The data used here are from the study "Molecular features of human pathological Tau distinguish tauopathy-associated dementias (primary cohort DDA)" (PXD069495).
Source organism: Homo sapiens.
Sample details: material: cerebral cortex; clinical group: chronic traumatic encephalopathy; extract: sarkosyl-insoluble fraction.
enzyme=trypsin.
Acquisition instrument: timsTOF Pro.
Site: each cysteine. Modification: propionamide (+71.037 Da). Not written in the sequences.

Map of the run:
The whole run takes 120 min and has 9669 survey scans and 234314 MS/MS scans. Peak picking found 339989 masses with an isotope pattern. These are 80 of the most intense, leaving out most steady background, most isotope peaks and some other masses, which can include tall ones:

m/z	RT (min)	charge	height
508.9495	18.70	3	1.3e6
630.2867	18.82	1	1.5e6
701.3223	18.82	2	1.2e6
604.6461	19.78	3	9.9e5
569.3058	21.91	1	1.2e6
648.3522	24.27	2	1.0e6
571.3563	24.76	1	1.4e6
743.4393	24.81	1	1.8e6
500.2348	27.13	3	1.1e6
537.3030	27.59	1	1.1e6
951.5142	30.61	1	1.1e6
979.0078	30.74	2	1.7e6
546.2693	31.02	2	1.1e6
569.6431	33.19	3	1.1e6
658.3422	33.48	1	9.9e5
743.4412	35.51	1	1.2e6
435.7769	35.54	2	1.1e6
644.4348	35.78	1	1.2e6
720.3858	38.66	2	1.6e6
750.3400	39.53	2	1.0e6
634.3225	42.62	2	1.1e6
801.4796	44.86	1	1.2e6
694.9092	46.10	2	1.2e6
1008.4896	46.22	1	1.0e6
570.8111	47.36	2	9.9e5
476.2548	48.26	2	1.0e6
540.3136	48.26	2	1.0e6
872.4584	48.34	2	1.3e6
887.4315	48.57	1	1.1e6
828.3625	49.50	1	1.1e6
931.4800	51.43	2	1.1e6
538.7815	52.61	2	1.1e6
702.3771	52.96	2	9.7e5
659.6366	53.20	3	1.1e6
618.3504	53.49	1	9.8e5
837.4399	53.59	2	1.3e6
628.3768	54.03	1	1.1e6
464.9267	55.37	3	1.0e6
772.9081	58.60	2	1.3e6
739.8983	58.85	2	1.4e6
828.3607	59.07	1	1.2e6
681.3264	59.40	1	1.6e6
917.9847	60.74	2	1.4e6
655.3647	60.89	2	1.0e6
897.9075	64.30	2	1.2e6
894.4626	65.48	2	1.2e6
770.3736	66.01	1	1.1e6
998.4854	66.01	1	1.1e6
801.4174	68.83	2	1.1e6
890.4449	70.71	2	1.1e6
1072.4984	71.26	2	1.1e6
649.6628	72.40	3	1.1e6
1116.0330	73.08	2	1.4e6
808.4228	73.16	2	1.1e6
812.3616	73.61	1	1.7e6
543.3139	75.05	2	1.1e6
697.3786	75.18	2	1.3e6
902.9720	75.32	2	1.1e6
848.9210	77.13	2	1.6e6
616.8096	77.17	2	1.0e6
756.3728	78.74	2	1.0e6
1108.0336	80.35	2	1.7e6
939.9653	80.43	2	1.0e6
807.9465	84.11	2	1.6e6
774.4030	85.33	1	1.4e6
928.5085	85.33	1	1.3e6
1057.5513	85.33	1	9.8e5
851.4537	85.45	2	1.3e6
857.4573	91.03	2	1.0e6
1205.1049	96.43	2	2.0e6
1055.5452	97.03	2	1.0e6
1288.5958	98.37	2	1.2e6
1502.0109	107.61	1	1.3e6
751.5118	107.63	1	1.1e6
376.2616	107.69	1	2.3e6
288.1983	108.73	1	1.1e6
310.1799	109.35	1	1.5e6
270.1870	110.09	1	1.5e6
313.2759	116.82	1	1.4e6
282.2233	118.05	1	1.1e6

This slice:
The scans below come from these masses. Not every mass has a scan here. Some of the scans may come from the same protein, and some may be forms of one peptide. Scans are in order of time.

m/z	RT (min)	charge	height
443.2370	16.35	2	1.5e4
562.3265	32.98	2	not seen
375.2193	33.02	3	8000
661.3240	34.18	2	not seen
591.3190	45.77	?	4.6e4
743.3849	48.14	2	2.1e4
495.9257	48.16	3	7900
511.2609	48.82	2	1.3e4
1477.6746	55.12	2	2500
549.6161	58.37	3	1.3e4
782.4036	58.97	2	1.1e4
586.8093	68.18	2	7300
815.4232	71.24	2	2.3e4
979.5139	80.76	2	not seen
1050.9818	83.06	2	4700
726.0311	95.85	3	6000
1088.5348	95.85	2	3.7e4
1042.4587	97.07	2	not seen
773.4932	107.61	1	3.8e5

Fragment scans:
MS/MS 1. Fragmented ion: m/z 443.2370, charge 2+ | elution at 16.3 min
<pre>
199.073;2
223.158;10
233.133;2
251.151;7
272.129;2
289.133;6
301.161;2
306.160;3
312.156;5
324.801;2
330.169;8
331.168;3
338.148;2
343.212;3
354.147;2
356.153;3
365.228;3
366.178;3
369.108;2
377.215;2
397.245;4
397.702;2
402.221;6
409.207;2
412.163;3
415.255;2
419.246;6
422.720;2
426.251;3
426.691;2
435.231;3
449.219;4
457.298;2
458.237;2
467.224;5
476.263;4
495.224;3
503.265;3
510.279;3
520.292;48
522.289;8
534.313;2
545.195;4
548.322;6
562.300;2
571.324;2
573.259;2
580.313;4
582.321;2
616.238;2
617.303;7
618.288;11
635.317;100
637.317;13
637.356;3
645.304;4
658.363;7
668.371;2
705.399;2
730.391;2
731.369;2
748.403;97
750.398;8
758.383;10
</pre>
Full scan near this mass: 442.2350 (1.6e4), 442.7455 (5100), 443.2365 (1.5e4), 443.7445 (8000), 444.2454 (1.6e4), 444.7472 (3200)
Fragment annotation:
| m/z | ion |
|---|---|
| 635.317 | y5 |
| 748.403 | y6 |
| 520.292 | y4 |
| 618.288 | y5-NH3 |
| 223.158 | a2 |
| 330.169 | internal IDT |
| 617.303 | y5-H2O |
| 251.151 | b2 |
| 402.221 | y3-NH3 |
| 289.133 | y2-NH3 |
| 419.246 | y3 |
| 312.156 | internal IDT-H2O |
| 467.224 | b4 |
| 449.219 | b4-H2O |
| 580.313 | b5 |
| 366.178 | b3 |
| 306.160 | y2 |
| 503.265 | y4-NH3 |
| 562.300 | b5-H2O |
| 730.391 | y6-H2O |
Top hit: HIDTIMR, 99%

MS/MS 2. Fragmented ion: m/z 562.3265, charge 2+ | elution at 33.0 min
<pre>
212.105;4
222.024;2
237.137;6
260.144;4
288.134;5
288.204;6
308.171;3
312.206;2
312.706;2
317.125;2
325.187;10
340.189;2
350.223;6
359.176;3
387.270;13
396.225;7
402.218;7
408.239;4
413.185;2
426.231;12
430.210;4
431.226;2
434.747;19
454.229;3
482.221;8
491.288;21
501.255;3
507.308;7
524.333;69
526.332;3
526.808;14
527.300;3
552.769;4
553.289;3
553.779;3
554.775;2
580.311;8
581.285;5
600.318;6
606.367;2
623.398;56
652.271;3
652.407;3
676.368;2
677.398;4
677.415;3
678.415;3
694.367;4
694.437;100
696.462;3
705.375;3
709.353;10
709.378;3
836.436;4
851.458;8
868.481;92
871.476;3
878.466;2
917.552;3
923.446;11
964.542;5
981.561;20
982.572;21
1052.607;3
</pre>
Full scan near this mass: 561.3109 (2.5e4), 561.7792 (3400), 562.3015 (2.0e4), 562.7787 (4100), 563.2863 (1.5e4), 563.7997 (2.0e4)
Fragment annotation:
| m/z | ion |
|---|---|
| 694.437 | y6 |
| 868.481 | y7 |
| 524.333 | y4 |
| 623.398 | y5 |
| 491.288 | y8^2 |
| 982.572 | y8 13C |
| 981.561 | y8 |
| 434.747 | y7^2 |
| 526.808 | y9^2 |
| 387.270 | y3 |
| 426.231 | y7-NH3^2 |
| 482.221 | internal CAVH |
| 851.458 | y7-NH3 |
| 507.308 | y4-NH3 |
| 402.218 | a4 |
| 288.204 | y2 |
| 600.318 | b6 |
| 237.137 | internal VH |
| 964.542 | y8-NH3 |
| 836.436 | b8 |
| 430.210 | b4 |
| 501.255 | b5 |
| 359.176 | internal ALC |
| 677.415 | y6-NH3 |
| 1052.607 | y9 |
| 308.171 | internal AVH |
| 312.206 | y5^2 |
| 606.367 | y5-NH3 |
Top hit: AALCAVHVIR, 99%

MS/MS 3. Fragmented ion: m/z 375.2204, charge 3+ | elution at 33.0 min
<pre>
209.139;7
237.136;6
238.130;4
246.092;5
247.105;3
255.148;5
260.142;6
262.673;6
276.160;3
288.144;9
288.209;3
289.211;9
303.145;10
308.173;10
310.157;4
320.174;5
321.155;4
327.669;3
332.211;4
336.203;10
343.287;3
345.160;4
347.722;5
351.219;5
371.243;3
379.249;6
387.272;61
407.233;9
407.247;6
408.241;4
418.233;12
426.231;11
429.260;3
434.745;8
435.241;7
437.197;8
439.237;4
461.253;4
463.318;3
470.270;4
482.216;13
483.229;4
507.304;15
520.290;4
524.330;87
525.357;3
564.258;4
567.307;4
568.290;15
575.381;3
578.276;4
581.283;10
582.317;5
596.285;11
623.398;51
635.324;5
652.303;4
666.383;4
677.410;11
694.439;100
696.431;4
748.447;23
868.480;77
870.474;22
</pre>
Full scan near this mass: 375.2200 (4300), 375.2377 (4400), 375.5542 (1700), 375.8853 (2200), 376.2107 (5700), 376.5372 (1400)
The same neutral mass as scan 2, at another charge and at about the same time. The peaks in common include that scan's y3, y4, y5, y6, y7 and y7^2.
Fragment annotation:
| m/z | ion |
|---|---|
| 694.439 | y6 |
| 524.330 | y4 |
| 868.480 | y7 |
| 387.272 | y3 |
| 623.398 | y5 |
| 507.304 | y4-NH3 |
| 482.216 | internal CAVH |
| 426.231 | y7-NH3^2 |
| 677.410 | y6-NH3 |
| 308.173 | internal AVH |
| 336.203 | internal VHV |
| 434.745 | y7^2 |
| 209.139 | internal VH-CO |
| 237.136 | internal VH |
| 262.673 | y4^2 |
| 347.722 | y6^2 |
| 246.092 | internal CA |
| 345.160 | internal CAV |
Top hit: AALCAVHVIR, 99%

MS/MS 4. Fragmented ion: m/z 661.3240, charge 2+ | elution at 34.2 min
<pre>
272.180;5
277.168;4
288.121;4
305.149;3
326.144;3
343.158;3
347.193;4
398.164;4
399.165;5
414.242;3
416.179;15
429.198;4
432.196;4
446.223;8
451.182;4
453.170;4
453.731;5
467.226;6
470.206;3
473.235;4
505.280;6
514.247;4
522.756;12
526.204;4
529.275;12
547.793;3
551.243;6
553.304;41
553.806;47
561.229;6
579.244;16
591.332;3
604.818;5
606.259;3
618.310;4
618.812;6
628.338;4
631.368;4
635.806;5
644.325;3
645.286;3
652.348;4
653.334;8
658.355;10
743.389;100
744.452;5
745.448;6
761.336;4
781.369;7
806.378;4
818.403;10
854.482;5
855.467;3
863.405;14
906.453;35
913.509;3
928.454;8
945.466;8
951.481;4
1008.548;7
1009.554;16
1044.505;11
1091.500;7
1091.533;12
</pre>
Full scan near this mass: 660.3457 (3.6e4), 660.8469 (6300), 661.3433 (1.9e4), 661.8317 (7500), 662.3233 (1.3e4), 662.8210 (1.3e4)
Fragment annotation:
| m/z | ion |
|---|---|
| 743.389 | y6 |
| 906.453 | y7 |
| 579.244 | b5 |
| 416.179 | b4 |
| 1091.533 | y9 |
| 446.223 | y3 |
| 561.229 | b5-H2O |
| 453.731 | y7^2 |
| 288.121 | b3 |
| 429.198 | y3-NH3 |
Top hit: TEGQYPSICPR, 90%
Probably co-isolated: GSAPPGPVPEGSIR (2+), giving b6 467.226, y6 658.355, y8 854.482, y10 1008.548

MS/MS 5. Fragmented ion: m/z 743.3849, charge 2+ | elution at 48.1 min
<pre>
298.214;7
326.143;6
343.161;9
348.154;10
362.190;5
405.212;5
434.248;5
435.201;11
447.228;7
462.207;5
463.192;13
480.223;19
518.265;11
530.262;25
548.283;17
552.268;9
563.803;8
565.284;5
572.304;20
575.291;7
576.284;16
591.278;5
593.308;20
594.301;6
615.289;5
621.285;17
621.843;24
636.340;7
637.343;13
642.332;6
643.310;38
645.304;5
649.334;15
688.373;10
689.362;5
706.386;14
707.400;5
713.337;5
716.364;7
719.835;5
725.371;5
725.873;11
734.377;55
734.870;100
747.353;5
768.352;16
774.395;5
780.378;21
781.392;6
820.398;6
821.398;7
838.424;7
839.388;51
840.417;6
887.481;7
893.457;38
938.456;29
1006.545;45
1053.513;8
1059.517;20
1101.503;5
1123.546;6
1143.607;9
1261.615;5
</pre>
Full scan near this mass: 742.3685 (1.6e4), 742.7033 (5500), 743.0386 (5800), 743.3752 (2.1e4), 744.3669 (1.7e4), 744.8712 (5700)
Fragment annotation:
| m/z | ion |
|---|---|
| 734.870 | parent-NH3^2 |
| 734.377 | parent-H2O^2 |
| 1006.545 | y8 |
| 893.457 | y7 |
| 621.843 | y10^2 |
| 780.378 | y6 |
| 572.304 | y9^2 |
| 593.308 | b5 |
| 480.223 | b4 |
| 548.283 | y4 |
| 576.284 | b5-NH3 |
| 649.334 | y5 |
| 706.386 | b6 |
| 463.192 | b4-NH3 |
| 688.373 | b6-H2O |
| 343.161 | b3 |
| 1143.607 | y9 |
| 447.228 | y7^2 |
| 575.291 | b5-H2O |
| 820.398 | b7-NH3 |
| 434.248 | y3 |
| 462.207 | b4-H2O |
| 689.362 | b6-NH3 |
Top hit: QDVHLLMTNCIK, 99%

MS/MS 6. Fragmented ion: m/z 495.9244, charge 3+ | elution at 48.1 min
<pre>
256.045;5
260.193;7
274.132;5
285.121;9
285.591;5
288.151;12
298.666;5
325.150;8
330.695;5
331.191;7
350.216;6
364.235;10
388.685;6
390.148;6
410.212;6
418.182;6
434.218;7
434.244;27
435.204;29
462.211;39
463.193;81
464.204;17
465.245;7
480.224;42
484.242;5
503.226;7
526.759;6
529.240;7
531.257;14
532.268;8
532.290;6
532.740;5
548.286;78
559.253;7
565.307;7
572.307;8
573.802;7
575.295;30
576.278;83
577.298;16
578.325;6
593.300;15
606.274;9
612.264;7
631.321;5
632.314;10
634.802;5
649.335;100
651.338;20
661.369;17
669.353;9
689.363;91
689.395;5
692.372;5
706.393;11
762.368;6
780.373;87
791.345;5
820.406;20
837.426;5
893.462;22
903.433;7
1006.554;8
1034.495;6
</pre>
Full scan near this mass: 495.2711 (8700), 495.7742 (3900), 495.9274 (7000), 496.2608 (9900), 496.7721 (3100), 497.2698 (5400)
The same neutral mass as scan 5, at another charge and at about the same time. Shared peaks include that scan's b6, y3, y4, y5, y6, y7, y8 and y9^2.
Fragment annotation:
| m/z | ion |
|---|---|
| 649.335 | y5 |
| 689.363 | b6-NH3 |
| 780.373 | y6 |
| 576.278 | b5-NH3 |
| 463.193 | b4-NH3 |
| 548.286 | y4 |
| 480.224 | b4 |
| 462.211 | b4-H2O |
| 575.295 | b5-H2O |
| 434.244 | y3 |
| 893.462 | y7 |
| 820.406 | b7-NH3 |
| 593.300 | b5 |
| 531.257 | y4-NH3 |
| 288.151 | b5-H2O^2 |
| 706.393 | b6 |
| 632.314 | y5-NH3 |
| 364.235 | internal HLL |
| 1006.554 | y8 |
| 572.307 | y9^2 |
| 325.150 | b3-H2O |
| 503.226 | internal TNCI |
| 565.307 | a5 |
| 260.193 | y2 |
| 465.245 | internal DVHL |
| 350.216 | internal VHL |
| 410.212 | b7-H2O^2 |
| 762.368 | y6-H2O |
| 390.148 | internal TNC |
| 1034.495 | b9-H2O |
| 526.759 | b9^2 |
| 631.321 | y5-H2O |
| 837.426 | b7 |
Top hit: QDVHLLMTNCIK, 99%

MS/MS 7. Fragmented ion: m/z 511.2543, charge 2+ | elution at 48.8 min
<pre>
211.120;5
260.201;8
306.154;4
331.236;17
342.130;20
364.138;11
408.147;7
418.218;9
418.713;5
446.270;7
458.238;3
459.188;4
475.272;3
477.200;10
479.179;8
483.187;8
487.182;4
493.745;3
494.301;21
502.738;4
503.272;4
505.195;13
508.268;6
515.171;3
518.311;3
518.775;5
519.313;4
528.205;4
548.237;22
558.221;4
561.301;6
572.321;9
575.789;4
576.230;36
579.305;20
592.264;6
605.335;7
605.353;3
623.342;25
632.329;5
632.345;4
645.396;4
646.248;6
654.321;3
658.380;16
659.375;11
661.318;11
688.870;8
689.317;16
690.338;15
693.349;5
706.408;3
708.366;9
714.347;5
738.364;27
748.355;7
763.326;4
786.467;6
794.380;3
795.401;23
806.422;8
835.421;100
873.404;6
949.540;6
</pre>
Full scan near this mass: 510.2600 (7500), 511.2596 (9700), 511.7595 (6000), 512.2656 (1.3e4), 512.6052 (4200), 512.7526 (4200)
Fragment annotation:
| m/z | ion |
|---|---|
| 835.421 | y7 |
| 576.230 | internal PDEYA |
| 738.364 | y6 |
| 623.342 | y5 |
| 494.301 | y4 |
| 342.130 | internal PDE |
| 331.236 | y3 |
| 689.317 | internal PDEYAL |
| 505.195 | internal PDEY |
| 418.218 | y7^2 |
| 479.179 | internal DEYA |
| 260.201 | y2 |
| 605.335 | y5-H2O |
| 528.205 | b4 |
| 502.738 | parent-NH3^2 |
Top hit: WPDEYALK, 99%

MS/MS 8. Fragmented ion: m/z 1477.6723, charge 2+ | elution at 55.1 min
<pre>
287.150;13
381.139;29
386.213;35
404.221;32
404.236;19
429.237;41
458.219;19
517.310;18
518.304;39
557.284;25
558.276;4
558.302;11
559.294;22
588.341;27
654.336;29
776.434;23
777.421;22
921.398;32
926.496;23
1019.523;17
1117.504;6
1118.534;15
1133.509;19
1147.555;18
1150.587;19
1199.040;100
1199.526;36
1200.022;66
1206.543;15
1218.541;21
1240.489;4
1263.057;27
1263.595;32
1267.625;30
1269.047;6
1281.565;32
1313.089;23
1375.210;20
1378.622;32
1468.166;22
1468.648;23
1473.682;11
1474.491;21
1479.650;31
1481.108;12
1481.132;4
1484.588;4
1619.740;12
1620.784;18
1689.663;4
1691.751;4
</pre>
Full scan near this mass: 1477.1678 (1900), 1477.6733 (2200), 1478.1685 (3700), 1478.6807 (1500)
Fragment annotation:
| m/z | ion |
|---|---|
| 1200.022 | y21^2 13C |
| 429.237 | b4 |
| 1199.526 | y21^2 |
| 386.213 | y3-H2O |
| 404.221 | y3 |
| 1263.595 | y11 |
| 654.336 | b6 |
| 588.341 | y5 |
| 557.284 | b5 |
| 1313.089 | y23^2 |
| 1468.648 | parent-H2O^2 |
| 776.434 | y7 |
| 517.310 | y4 |
| 1019.523 | y9 |
| 1619.740 | y14 |
| 1473.682 | y13-NH3 |
| 1117.504 | b10 |
| 1691.751 | b15 |
Top hit: VTEVQPGDQYSMEVQDEN[Deamidated]QTSAITQR, 50% or VTEVQPGDQYSMEVQDENQ[Deamidated]TSAITQR, 30% or none of these, 20%

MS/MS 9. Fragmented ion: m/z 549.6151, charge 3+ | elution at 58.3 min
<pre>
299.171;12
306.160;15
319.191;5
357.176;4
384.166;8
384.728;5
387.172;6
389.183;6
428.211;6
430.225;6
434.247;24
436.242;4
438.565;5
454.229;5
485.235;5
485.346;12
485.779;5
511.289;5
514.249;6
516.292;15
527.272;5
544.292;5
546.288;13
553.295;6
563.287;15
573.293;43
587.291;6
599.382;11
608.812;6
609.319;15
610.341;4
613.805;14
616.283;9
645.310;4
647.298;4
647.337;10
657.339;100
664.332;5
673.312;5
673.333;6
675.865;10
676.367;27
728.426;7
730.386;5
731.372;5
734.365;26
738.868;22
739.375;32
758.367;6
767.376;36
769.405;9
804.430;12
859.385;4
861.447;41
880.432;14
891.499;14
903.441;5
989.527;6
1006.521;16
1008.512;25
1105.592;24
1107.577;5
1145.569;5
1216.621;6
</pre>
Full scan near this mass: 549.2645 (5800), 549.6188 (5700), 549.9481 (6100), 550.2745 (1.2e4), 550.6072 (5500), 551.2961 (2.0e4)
Fragment annotation:
| m/z | ion |
|---|---|
| 657.339 | y11^2 |
| 573.293 | y9^2 |
| 861.447 | y7 |
| 767.376 | y13^2 |
| 739.375 | y12^2 13C |
| 676.367 | y5 |
| 1008.512 | y8 |
| 434.247 | y3 |
| 738.868 | y12^2 |
| 563.287 | y4 |
| 299.171 | internal GQL |
| 804.430 | y6 |
| 758.367 | y13-H2O^2 |
| 389.183 | internal GYPA |
| 608.812 | y10^2 |
| 1216.621 | y10 |
| 1145.569 | y9 |
Top hit: LGYPAHFGQLECLK, 99%

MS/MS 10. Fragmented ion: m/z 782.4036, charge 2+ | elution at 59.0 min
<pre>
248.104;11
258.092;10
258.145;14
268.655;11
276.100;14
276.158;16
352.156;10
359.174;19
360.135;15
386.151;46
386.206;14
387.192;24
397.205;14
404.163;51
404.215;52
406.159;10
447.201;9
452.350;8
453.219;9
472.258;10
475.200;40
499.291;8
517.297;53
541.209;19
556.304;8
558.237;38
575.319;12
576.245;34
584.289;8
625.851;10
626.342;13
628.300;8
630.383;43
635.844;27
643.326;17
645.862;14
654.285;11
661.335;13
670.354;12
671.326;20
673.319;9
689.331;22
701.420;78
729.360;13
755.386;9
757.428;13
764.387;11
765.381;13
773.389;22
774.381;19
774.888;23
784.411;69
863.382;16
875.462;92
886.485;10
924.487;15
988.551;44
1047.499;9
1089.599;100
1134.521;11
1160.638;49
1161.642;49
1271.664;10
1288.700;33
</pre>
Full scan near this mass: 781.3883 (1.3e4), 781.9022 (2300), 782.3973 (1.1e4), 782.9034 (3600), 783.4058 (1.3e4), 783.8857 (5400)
Fragment annotation:
| m/z | ion |
|---|---|
| 1089.599 | y9 |
| 875.462 | y7 |
| 701.420 | y6 |
| 517.297 | y4 |
| 404.215 | y3 |
| 404.163 | b3 |
| 1160.638 | y10 |
| 1161.642 | y10 13C |
| 386.151 | b3-H2O |
| 988.551 | y8 |
| 630.383 | y5 |
| 475.200 | b4 |
| 558.237 | b5-H2O |
| 576.245 | b5 |
| 1288.700 | y11 |
| 635.844 | y11-H2O^2 |
| 387.192 | y3-NH3 |
| 689.331 | b6 |
| 773.389 | parent-H2O^2 |
| 671.326 | b6-H2O |
| 359.174 | internal LCA |
| 276.158 | y2 |
| 863.382 | b7 |
| 258.145 | y2-H2O |
| 276.100 | b2 |
| 386.206 | y3-H2O |
| 661.335 | a6 |
| 248.104 | a2 |
| 472.258 | internal LCAL |
| 258.092 | b2-H2O |
| 1271.664 | y11-NH3 |
| 447.201 | a4 |
| 1047.499 | b9 |
| 499.291 | y4-H2O |
Top hit: CTQATLCALIQEK, 99%

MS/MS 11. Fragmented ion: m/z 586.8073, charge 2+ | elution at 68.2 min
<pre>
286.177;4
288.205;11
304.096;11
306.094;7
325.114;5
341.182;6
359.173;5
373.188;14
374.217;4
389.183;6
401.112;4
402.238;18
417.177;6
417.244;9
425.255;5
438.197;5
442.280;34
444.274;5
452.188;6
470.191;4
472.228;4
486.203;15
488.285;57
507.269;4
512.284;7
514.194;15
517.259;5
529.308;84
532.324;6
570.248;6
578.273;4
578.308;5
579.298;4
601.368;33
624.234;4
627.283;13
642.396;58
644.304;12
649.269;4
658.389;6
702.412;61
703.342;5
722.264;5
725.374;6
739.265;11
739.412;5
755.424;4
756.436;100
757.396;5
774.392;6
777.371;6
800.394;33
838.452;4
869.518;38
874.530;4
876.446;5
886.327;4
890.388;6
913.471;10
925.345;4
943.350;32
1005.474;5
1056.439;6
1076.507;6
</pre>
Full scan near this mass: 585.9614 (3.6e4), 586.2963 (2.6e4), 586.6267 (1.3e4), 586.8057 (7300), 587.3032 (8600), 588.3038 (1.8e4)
Fragment annotation:
| m/z | ion |
|---|---|
| 756.436 | y7 |
| 529.308 | y5 |
| 642.396 | y6 |
| 869.518 | y8 |
| 442.280 | y4 |
| 514.194 | b5-NH3 |
| 627.283 | b6-NH3 |
| 644.304 | b6 |
| 304.096 | b3 |
| 512.284 | y5-NH3 |
| 389.183 | a4 |
| 417.177 | b4 |
| 359.173 | internal MLN |
| 425.255 | y4-NH3 |
| 739.412 | y7-NH3 |
Top hit: N[Deamidated]GMLNISPIGR, 95%

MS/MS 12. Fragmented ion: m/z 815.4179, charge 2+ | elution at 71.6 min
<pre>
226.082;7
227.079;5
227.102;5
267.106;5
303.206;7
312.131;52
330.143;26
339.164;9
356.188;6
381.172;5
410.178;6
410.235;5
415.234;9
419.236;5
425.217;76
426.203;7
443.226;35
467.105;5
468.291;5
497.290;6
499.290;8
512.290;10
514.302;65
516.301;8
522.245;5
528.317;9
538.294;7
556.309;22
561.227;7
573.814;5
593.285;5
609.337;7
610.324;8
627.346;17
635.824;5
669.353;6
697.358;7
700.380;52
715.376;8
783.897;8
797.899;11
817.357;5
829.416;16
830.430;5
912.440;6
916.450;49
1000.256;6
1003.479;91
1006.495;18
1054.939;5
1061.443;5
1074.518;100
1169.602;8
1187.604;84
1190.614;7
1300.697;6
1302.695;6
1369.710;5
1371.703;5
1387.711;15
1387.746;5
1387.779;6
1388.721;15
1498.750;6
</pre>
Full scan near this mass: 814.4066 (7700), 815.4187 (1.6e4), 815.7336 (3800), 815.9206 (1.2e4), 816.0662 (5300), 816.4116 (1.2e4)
Fragment annotation:
| m/z | ion |
|---|---|
| 1074.518 | y9 |
| 1003.479 | y8 |
| 1187.604 | y10 |
| 425.217 | b4-H2O |
| 514.302 | y4 |
| 312.131 | b3-H2O |
| 700.380 | y5 |
| 916.450 | y7 |
| 443.226 | b4 |
| 330.143 | b3 |
| 556.309 | b5 |
| 627.346 | b6 |
| 829.416 | y6 |
| 1388.721 | y12 13C |
| 1387.711 | y12 |
| 528.317 | a5 |
| 610.324 | b6-NH3 |
| 1169.602 | y10-H2O |
| 609.337 | b6-H2O |
| 697.358 | b7-NH3 |
| 226.082 | b2-NH3 |
| 426.203 | b4-NH3 |
| 538.294 | b5-H2O |
| 912.440 | b9-H2O |
| 1498.750 | y13-NH3 |
| 1300.697 | y11 |
| 1369.710 | y12-H2O |
| 227.102 | internal PE |
Top hit: NQSLLASSEWPELR, 99%

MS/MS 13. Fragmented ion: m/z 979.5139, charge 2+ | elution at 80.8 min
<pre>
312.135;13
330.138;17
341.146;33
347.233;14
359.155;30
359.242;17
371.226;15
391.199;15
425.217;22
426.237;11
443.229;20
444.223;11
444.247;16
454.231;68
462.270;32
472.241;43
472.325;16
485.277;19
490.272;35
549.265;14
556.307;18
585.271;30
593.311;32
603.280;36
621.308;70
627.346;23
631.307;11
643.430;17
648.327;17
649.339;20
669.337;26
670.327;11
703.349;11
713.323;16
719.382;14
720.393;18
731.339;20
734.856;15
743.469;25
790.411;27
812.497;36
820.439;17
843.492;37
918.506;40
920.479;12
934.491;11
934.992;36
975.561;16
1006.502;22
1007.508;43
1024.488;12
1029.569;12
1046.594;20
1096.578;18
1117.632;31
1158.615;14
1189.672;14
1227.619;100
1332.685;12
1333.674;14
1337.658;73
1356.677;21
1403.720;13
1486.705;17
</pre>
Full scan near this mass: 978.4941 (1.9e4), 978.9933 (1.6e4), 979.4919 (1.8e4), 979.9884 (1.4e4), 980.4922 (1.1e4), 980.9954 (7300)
Against scan 12, the neutral mass is about 328.19 Da heavier. Recurring here: that scan's b3, b4, b5 and b6.
Fragment annotation:
| m/z | ion |
|---|---|
| 1227.619 | y10-NH3 |
| 627.346 | b6 |
| 425.217 | b4-H2O |
| 443.229 | b4 |
| 556.307 | b5 |
| 330.138 | b3 |
| 347.233 | y3 |
| 312.135 | b3-H2O |
Top hit: NQSLLASSEWPELRLSK, 90%

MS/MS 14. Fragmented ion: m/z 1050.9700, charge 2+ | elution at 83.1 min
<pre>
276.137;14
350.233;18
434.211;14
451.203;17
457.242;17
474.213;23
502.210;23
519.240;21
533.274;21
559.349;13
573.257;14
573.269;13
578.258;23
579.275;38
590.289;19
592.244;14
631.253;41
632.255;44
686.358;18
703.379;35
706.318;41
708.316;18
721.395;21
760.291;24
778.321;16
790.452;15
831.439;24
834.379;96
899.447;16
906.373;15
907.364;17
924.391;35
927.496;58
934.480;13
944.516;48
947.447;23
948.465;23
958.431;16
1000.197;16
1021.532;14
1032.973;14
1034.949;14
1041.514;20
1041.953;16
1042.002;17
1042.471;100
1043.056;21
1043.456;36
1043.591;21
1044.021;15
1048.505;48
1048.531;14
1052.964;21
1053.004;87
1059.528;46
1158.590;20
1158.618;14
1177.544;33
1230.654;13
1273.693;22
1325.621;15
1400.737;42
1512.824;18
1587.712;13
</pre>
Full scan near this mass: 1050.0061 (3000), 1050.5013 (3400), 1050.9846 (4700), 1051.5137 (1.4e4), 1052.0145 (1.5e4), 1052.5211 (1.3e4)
Fragment annotation:
| m/z | ion |
|---|---|
| 1042.471 | parent-NH3^2 |
| 834.379 | y6 |
| 1048.505 | y8 |
| 631.253 | b5-NH3 |
| 706.318 | y5 |
| 924.391 | b7 |
| 1177.544 | y9 |
| 760.291 | b6-NH3 |
| 578.258 | y4 |
| 947.447 | y7 |
| 502.210 | b4-NH3 |
| 519.240 | b4 |
| 907.364 | b7-NH3 |
| 1041.953 | parent-H2O^2 |
| 958.431 | y14^2 |
| 906.373 | b7-H2O |
| 592.244 | internal FWEE |
Top hit: QGFWEEFETLQQQECK, 99%
Probably co-isolated: FTANVGIQIVGDDLTVTNPK (2+), giving b5 533.274, b6 590.289, b7 703.379, b8 831.439, b9 944.516, b10 1043.591, y10 1059.528, y14 1512.824

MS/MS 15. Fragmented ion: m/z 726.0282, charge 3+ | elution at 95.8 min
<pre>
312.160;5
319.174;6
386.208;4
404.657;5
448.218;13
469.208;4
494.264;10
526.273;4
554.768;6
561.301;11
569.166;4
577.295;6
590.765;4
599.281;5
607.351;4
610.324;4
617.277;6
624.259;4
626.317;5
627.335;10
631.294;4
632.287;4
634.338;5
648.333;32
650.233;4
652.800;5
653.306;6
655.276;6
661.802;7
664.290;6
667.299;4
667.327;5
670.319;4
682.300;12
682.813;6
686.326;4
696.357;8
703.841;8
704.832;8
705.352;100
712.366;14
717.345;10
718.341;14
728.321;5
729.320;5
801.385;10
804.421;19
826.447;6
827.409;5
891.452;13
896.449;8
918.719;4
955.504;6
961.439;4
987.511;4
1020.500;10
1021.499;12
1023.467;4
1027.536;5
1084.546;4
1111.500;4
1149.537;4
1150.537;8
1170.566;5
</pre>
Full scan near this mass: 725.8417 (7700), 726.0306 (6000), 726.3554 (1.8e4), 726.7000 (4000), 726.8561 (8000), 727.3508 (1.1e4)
Fragment annotation:
| m/z | ion |
|---|---|
| 705.352 | y7 |
| 648.333 | y6 |
| 804.421 | y8 |
| 448.218 | y4 |
| 891.452 | y9 |
| 1021.499 | y10 13C |
| 561.301 | y5 |
| 627.335 | b6 |
| 1020.500 | y10 |
| 801.385 | b7 |
| 896.449 | b8-H2O |
| 319.174 | y3 |
| 1027.536 | b9 |
| 626.317 | y17^3 |
| 1149.537 | y11 |
| 987.511 | y18^2 |
Top hit: TTPVDLCLLEESVGSLEGSR, 99%

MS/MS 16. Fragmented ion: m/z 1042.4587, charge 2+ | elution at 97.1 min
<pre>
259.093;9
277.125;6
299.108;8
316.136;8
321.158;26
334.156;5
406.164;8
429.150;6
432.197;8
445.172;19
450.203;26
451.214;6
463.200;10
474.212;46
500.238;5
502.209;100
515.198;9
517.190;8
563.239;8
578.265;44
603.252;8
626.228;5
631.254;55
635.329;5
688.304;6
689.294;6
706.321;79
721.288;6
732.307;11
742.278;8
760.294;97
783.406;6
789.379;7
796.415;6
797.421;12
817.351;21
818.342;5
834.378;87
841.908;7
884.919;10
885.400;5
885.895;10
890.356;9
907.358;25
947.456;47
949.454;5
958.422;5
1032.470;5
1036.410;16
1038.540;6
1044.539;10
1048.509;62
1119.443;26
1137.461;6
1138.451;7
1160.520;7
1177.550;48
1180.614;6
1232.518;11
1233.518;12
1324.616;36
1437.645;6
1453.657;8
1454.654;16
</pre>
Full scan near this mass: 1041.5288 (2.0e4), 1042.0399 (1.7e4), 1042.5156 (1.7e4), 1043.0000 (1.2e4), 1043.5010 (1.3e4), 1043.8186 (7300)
Against scan 14, this peptide measures about 17.02 Da lighter. The peaks in common include that scan's y4, y5, y6, y7, y8, y9 and y14^2. Shifted by that mass: scan 14's b4 to 502.209, b7 to 907.358.
Fragment annotation:
| m/z | ion |
|---|---|
| 502.209 | b4 |
| 760.294 | b6 |
| 834.378 | y6 |
| 706.321 | y5 |
| 1048.509 | y8 |
| 631.254 | b5 |
| 1177.550 | y9 |
| 947.456 | y7 |
| 474.212 | a4 |
| 578.265 | y4 |
| 1324.616 | y10 |
| 321.158 | y2 |
| 450.203 | y3 |
| 1119.443 | b9-H2O |
| 907.358 | b7 |
| 817.351 | y6-NH3 |
| 445.172 | internal WEE |
| 1036.410 | b8 |
| 1233.518 | b10-NH3 |
| 1232.518 | b10-H2O |
| 463.200 | internal FWE |
| 259.093 | internal EE |
| 432.197 | y3-H2O |
| 742.278 | b6-H2O |
| 603.252 | a5 |
| 406.164 | internal EEF |
| 1453.657 | y11 |
| 299.108 | b3-NH3 |
| 1160.520 | y9-NH3 |
| 1137.461 | b9 |
| 688.304 | y5-H2O |
| 689.294 | y5-NH3 |
| 958.422 | y14^2 |
| 334.156 | internal FW |
Top hit: [Gln->pyro-Glu]-QGFWEEFETLQQQECK, 99%
Probably co-isolated: NVFDEAILAALEPPETQPK (2+), giving b7 789.379, y7 796.415, y9 1038.540, b10 1044.539, y11 1180.614

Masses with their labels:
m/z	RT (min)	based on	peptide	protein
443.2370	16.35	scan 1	HIDTIMR	AP1G1
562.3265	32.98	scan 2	AALCAVHVIR	AP1G1
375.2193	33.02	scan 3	AALCAVHVIR	AP1G1
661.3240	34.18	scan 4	TEGQYPSICPR	PARP4
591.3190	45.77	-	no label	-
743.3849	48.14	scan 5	QDVHLLMTNCIK	AP1G1
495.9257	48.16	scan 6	QDVHLLMTNCIK	AP1G1
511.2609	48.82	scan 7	WPDEYALK	PTPN11
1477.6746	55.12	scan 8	VTEVQPGDQYSMEVQDEN[Deamidated]QTSAITQR (only a guess)	TANC2, if the peptide is right
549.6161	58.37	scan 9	LGYPAHFGQLECLK	AP1G1
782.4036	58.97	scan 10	CTQATLCALIQEK	PARP4
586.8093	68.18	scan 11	N[Deamidated]GMLNISPIGR	PMM1
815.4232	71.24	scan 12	NQSLLASSEWPELR	PARP4
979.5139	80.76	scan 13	NQSLLASSEWPELRLSK	PARP4
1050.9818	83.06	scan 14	QGFWEEFETLQQQECK	PTPN11
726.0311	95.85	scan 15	TTPVDLCLLEESVGSLEGSR	PARP4
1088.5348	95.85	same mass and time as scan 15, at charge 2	TTPVDLCLLEESVGSLEGSR	PARP4
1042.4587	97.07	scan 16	[Gln->pyro-Glu]-QGFWEEFETLQQQECK	PTPN11
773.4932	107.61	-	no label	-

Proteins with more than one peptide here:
- Scans 1, 2, 3, 5, 6 and 9: 4 peptides of AP-1 complex subunit gamma-1 (AP1G1, O43747). These scans cover residues 59-72, 97-108, 157-166 and 418-424 of its 822 residues.
- Scans 4, 10, 12, 13 and 15: 5 peptides of Protein mono-ADP-ribosyltransferase PARP4 (PARP4, Q9UKK3). These scans cover residues 1093-1105, 1221-1237, 1493-1512 and 1679-1689 of its 1724 residues.
- Scans 7, 14 and 16: 2 peptides of Tyrosine-protein phosphatase non-receptor type 11 (PTPN11, Q06124). These scans cover residues 245-260 and 371-378 of its 593 residues.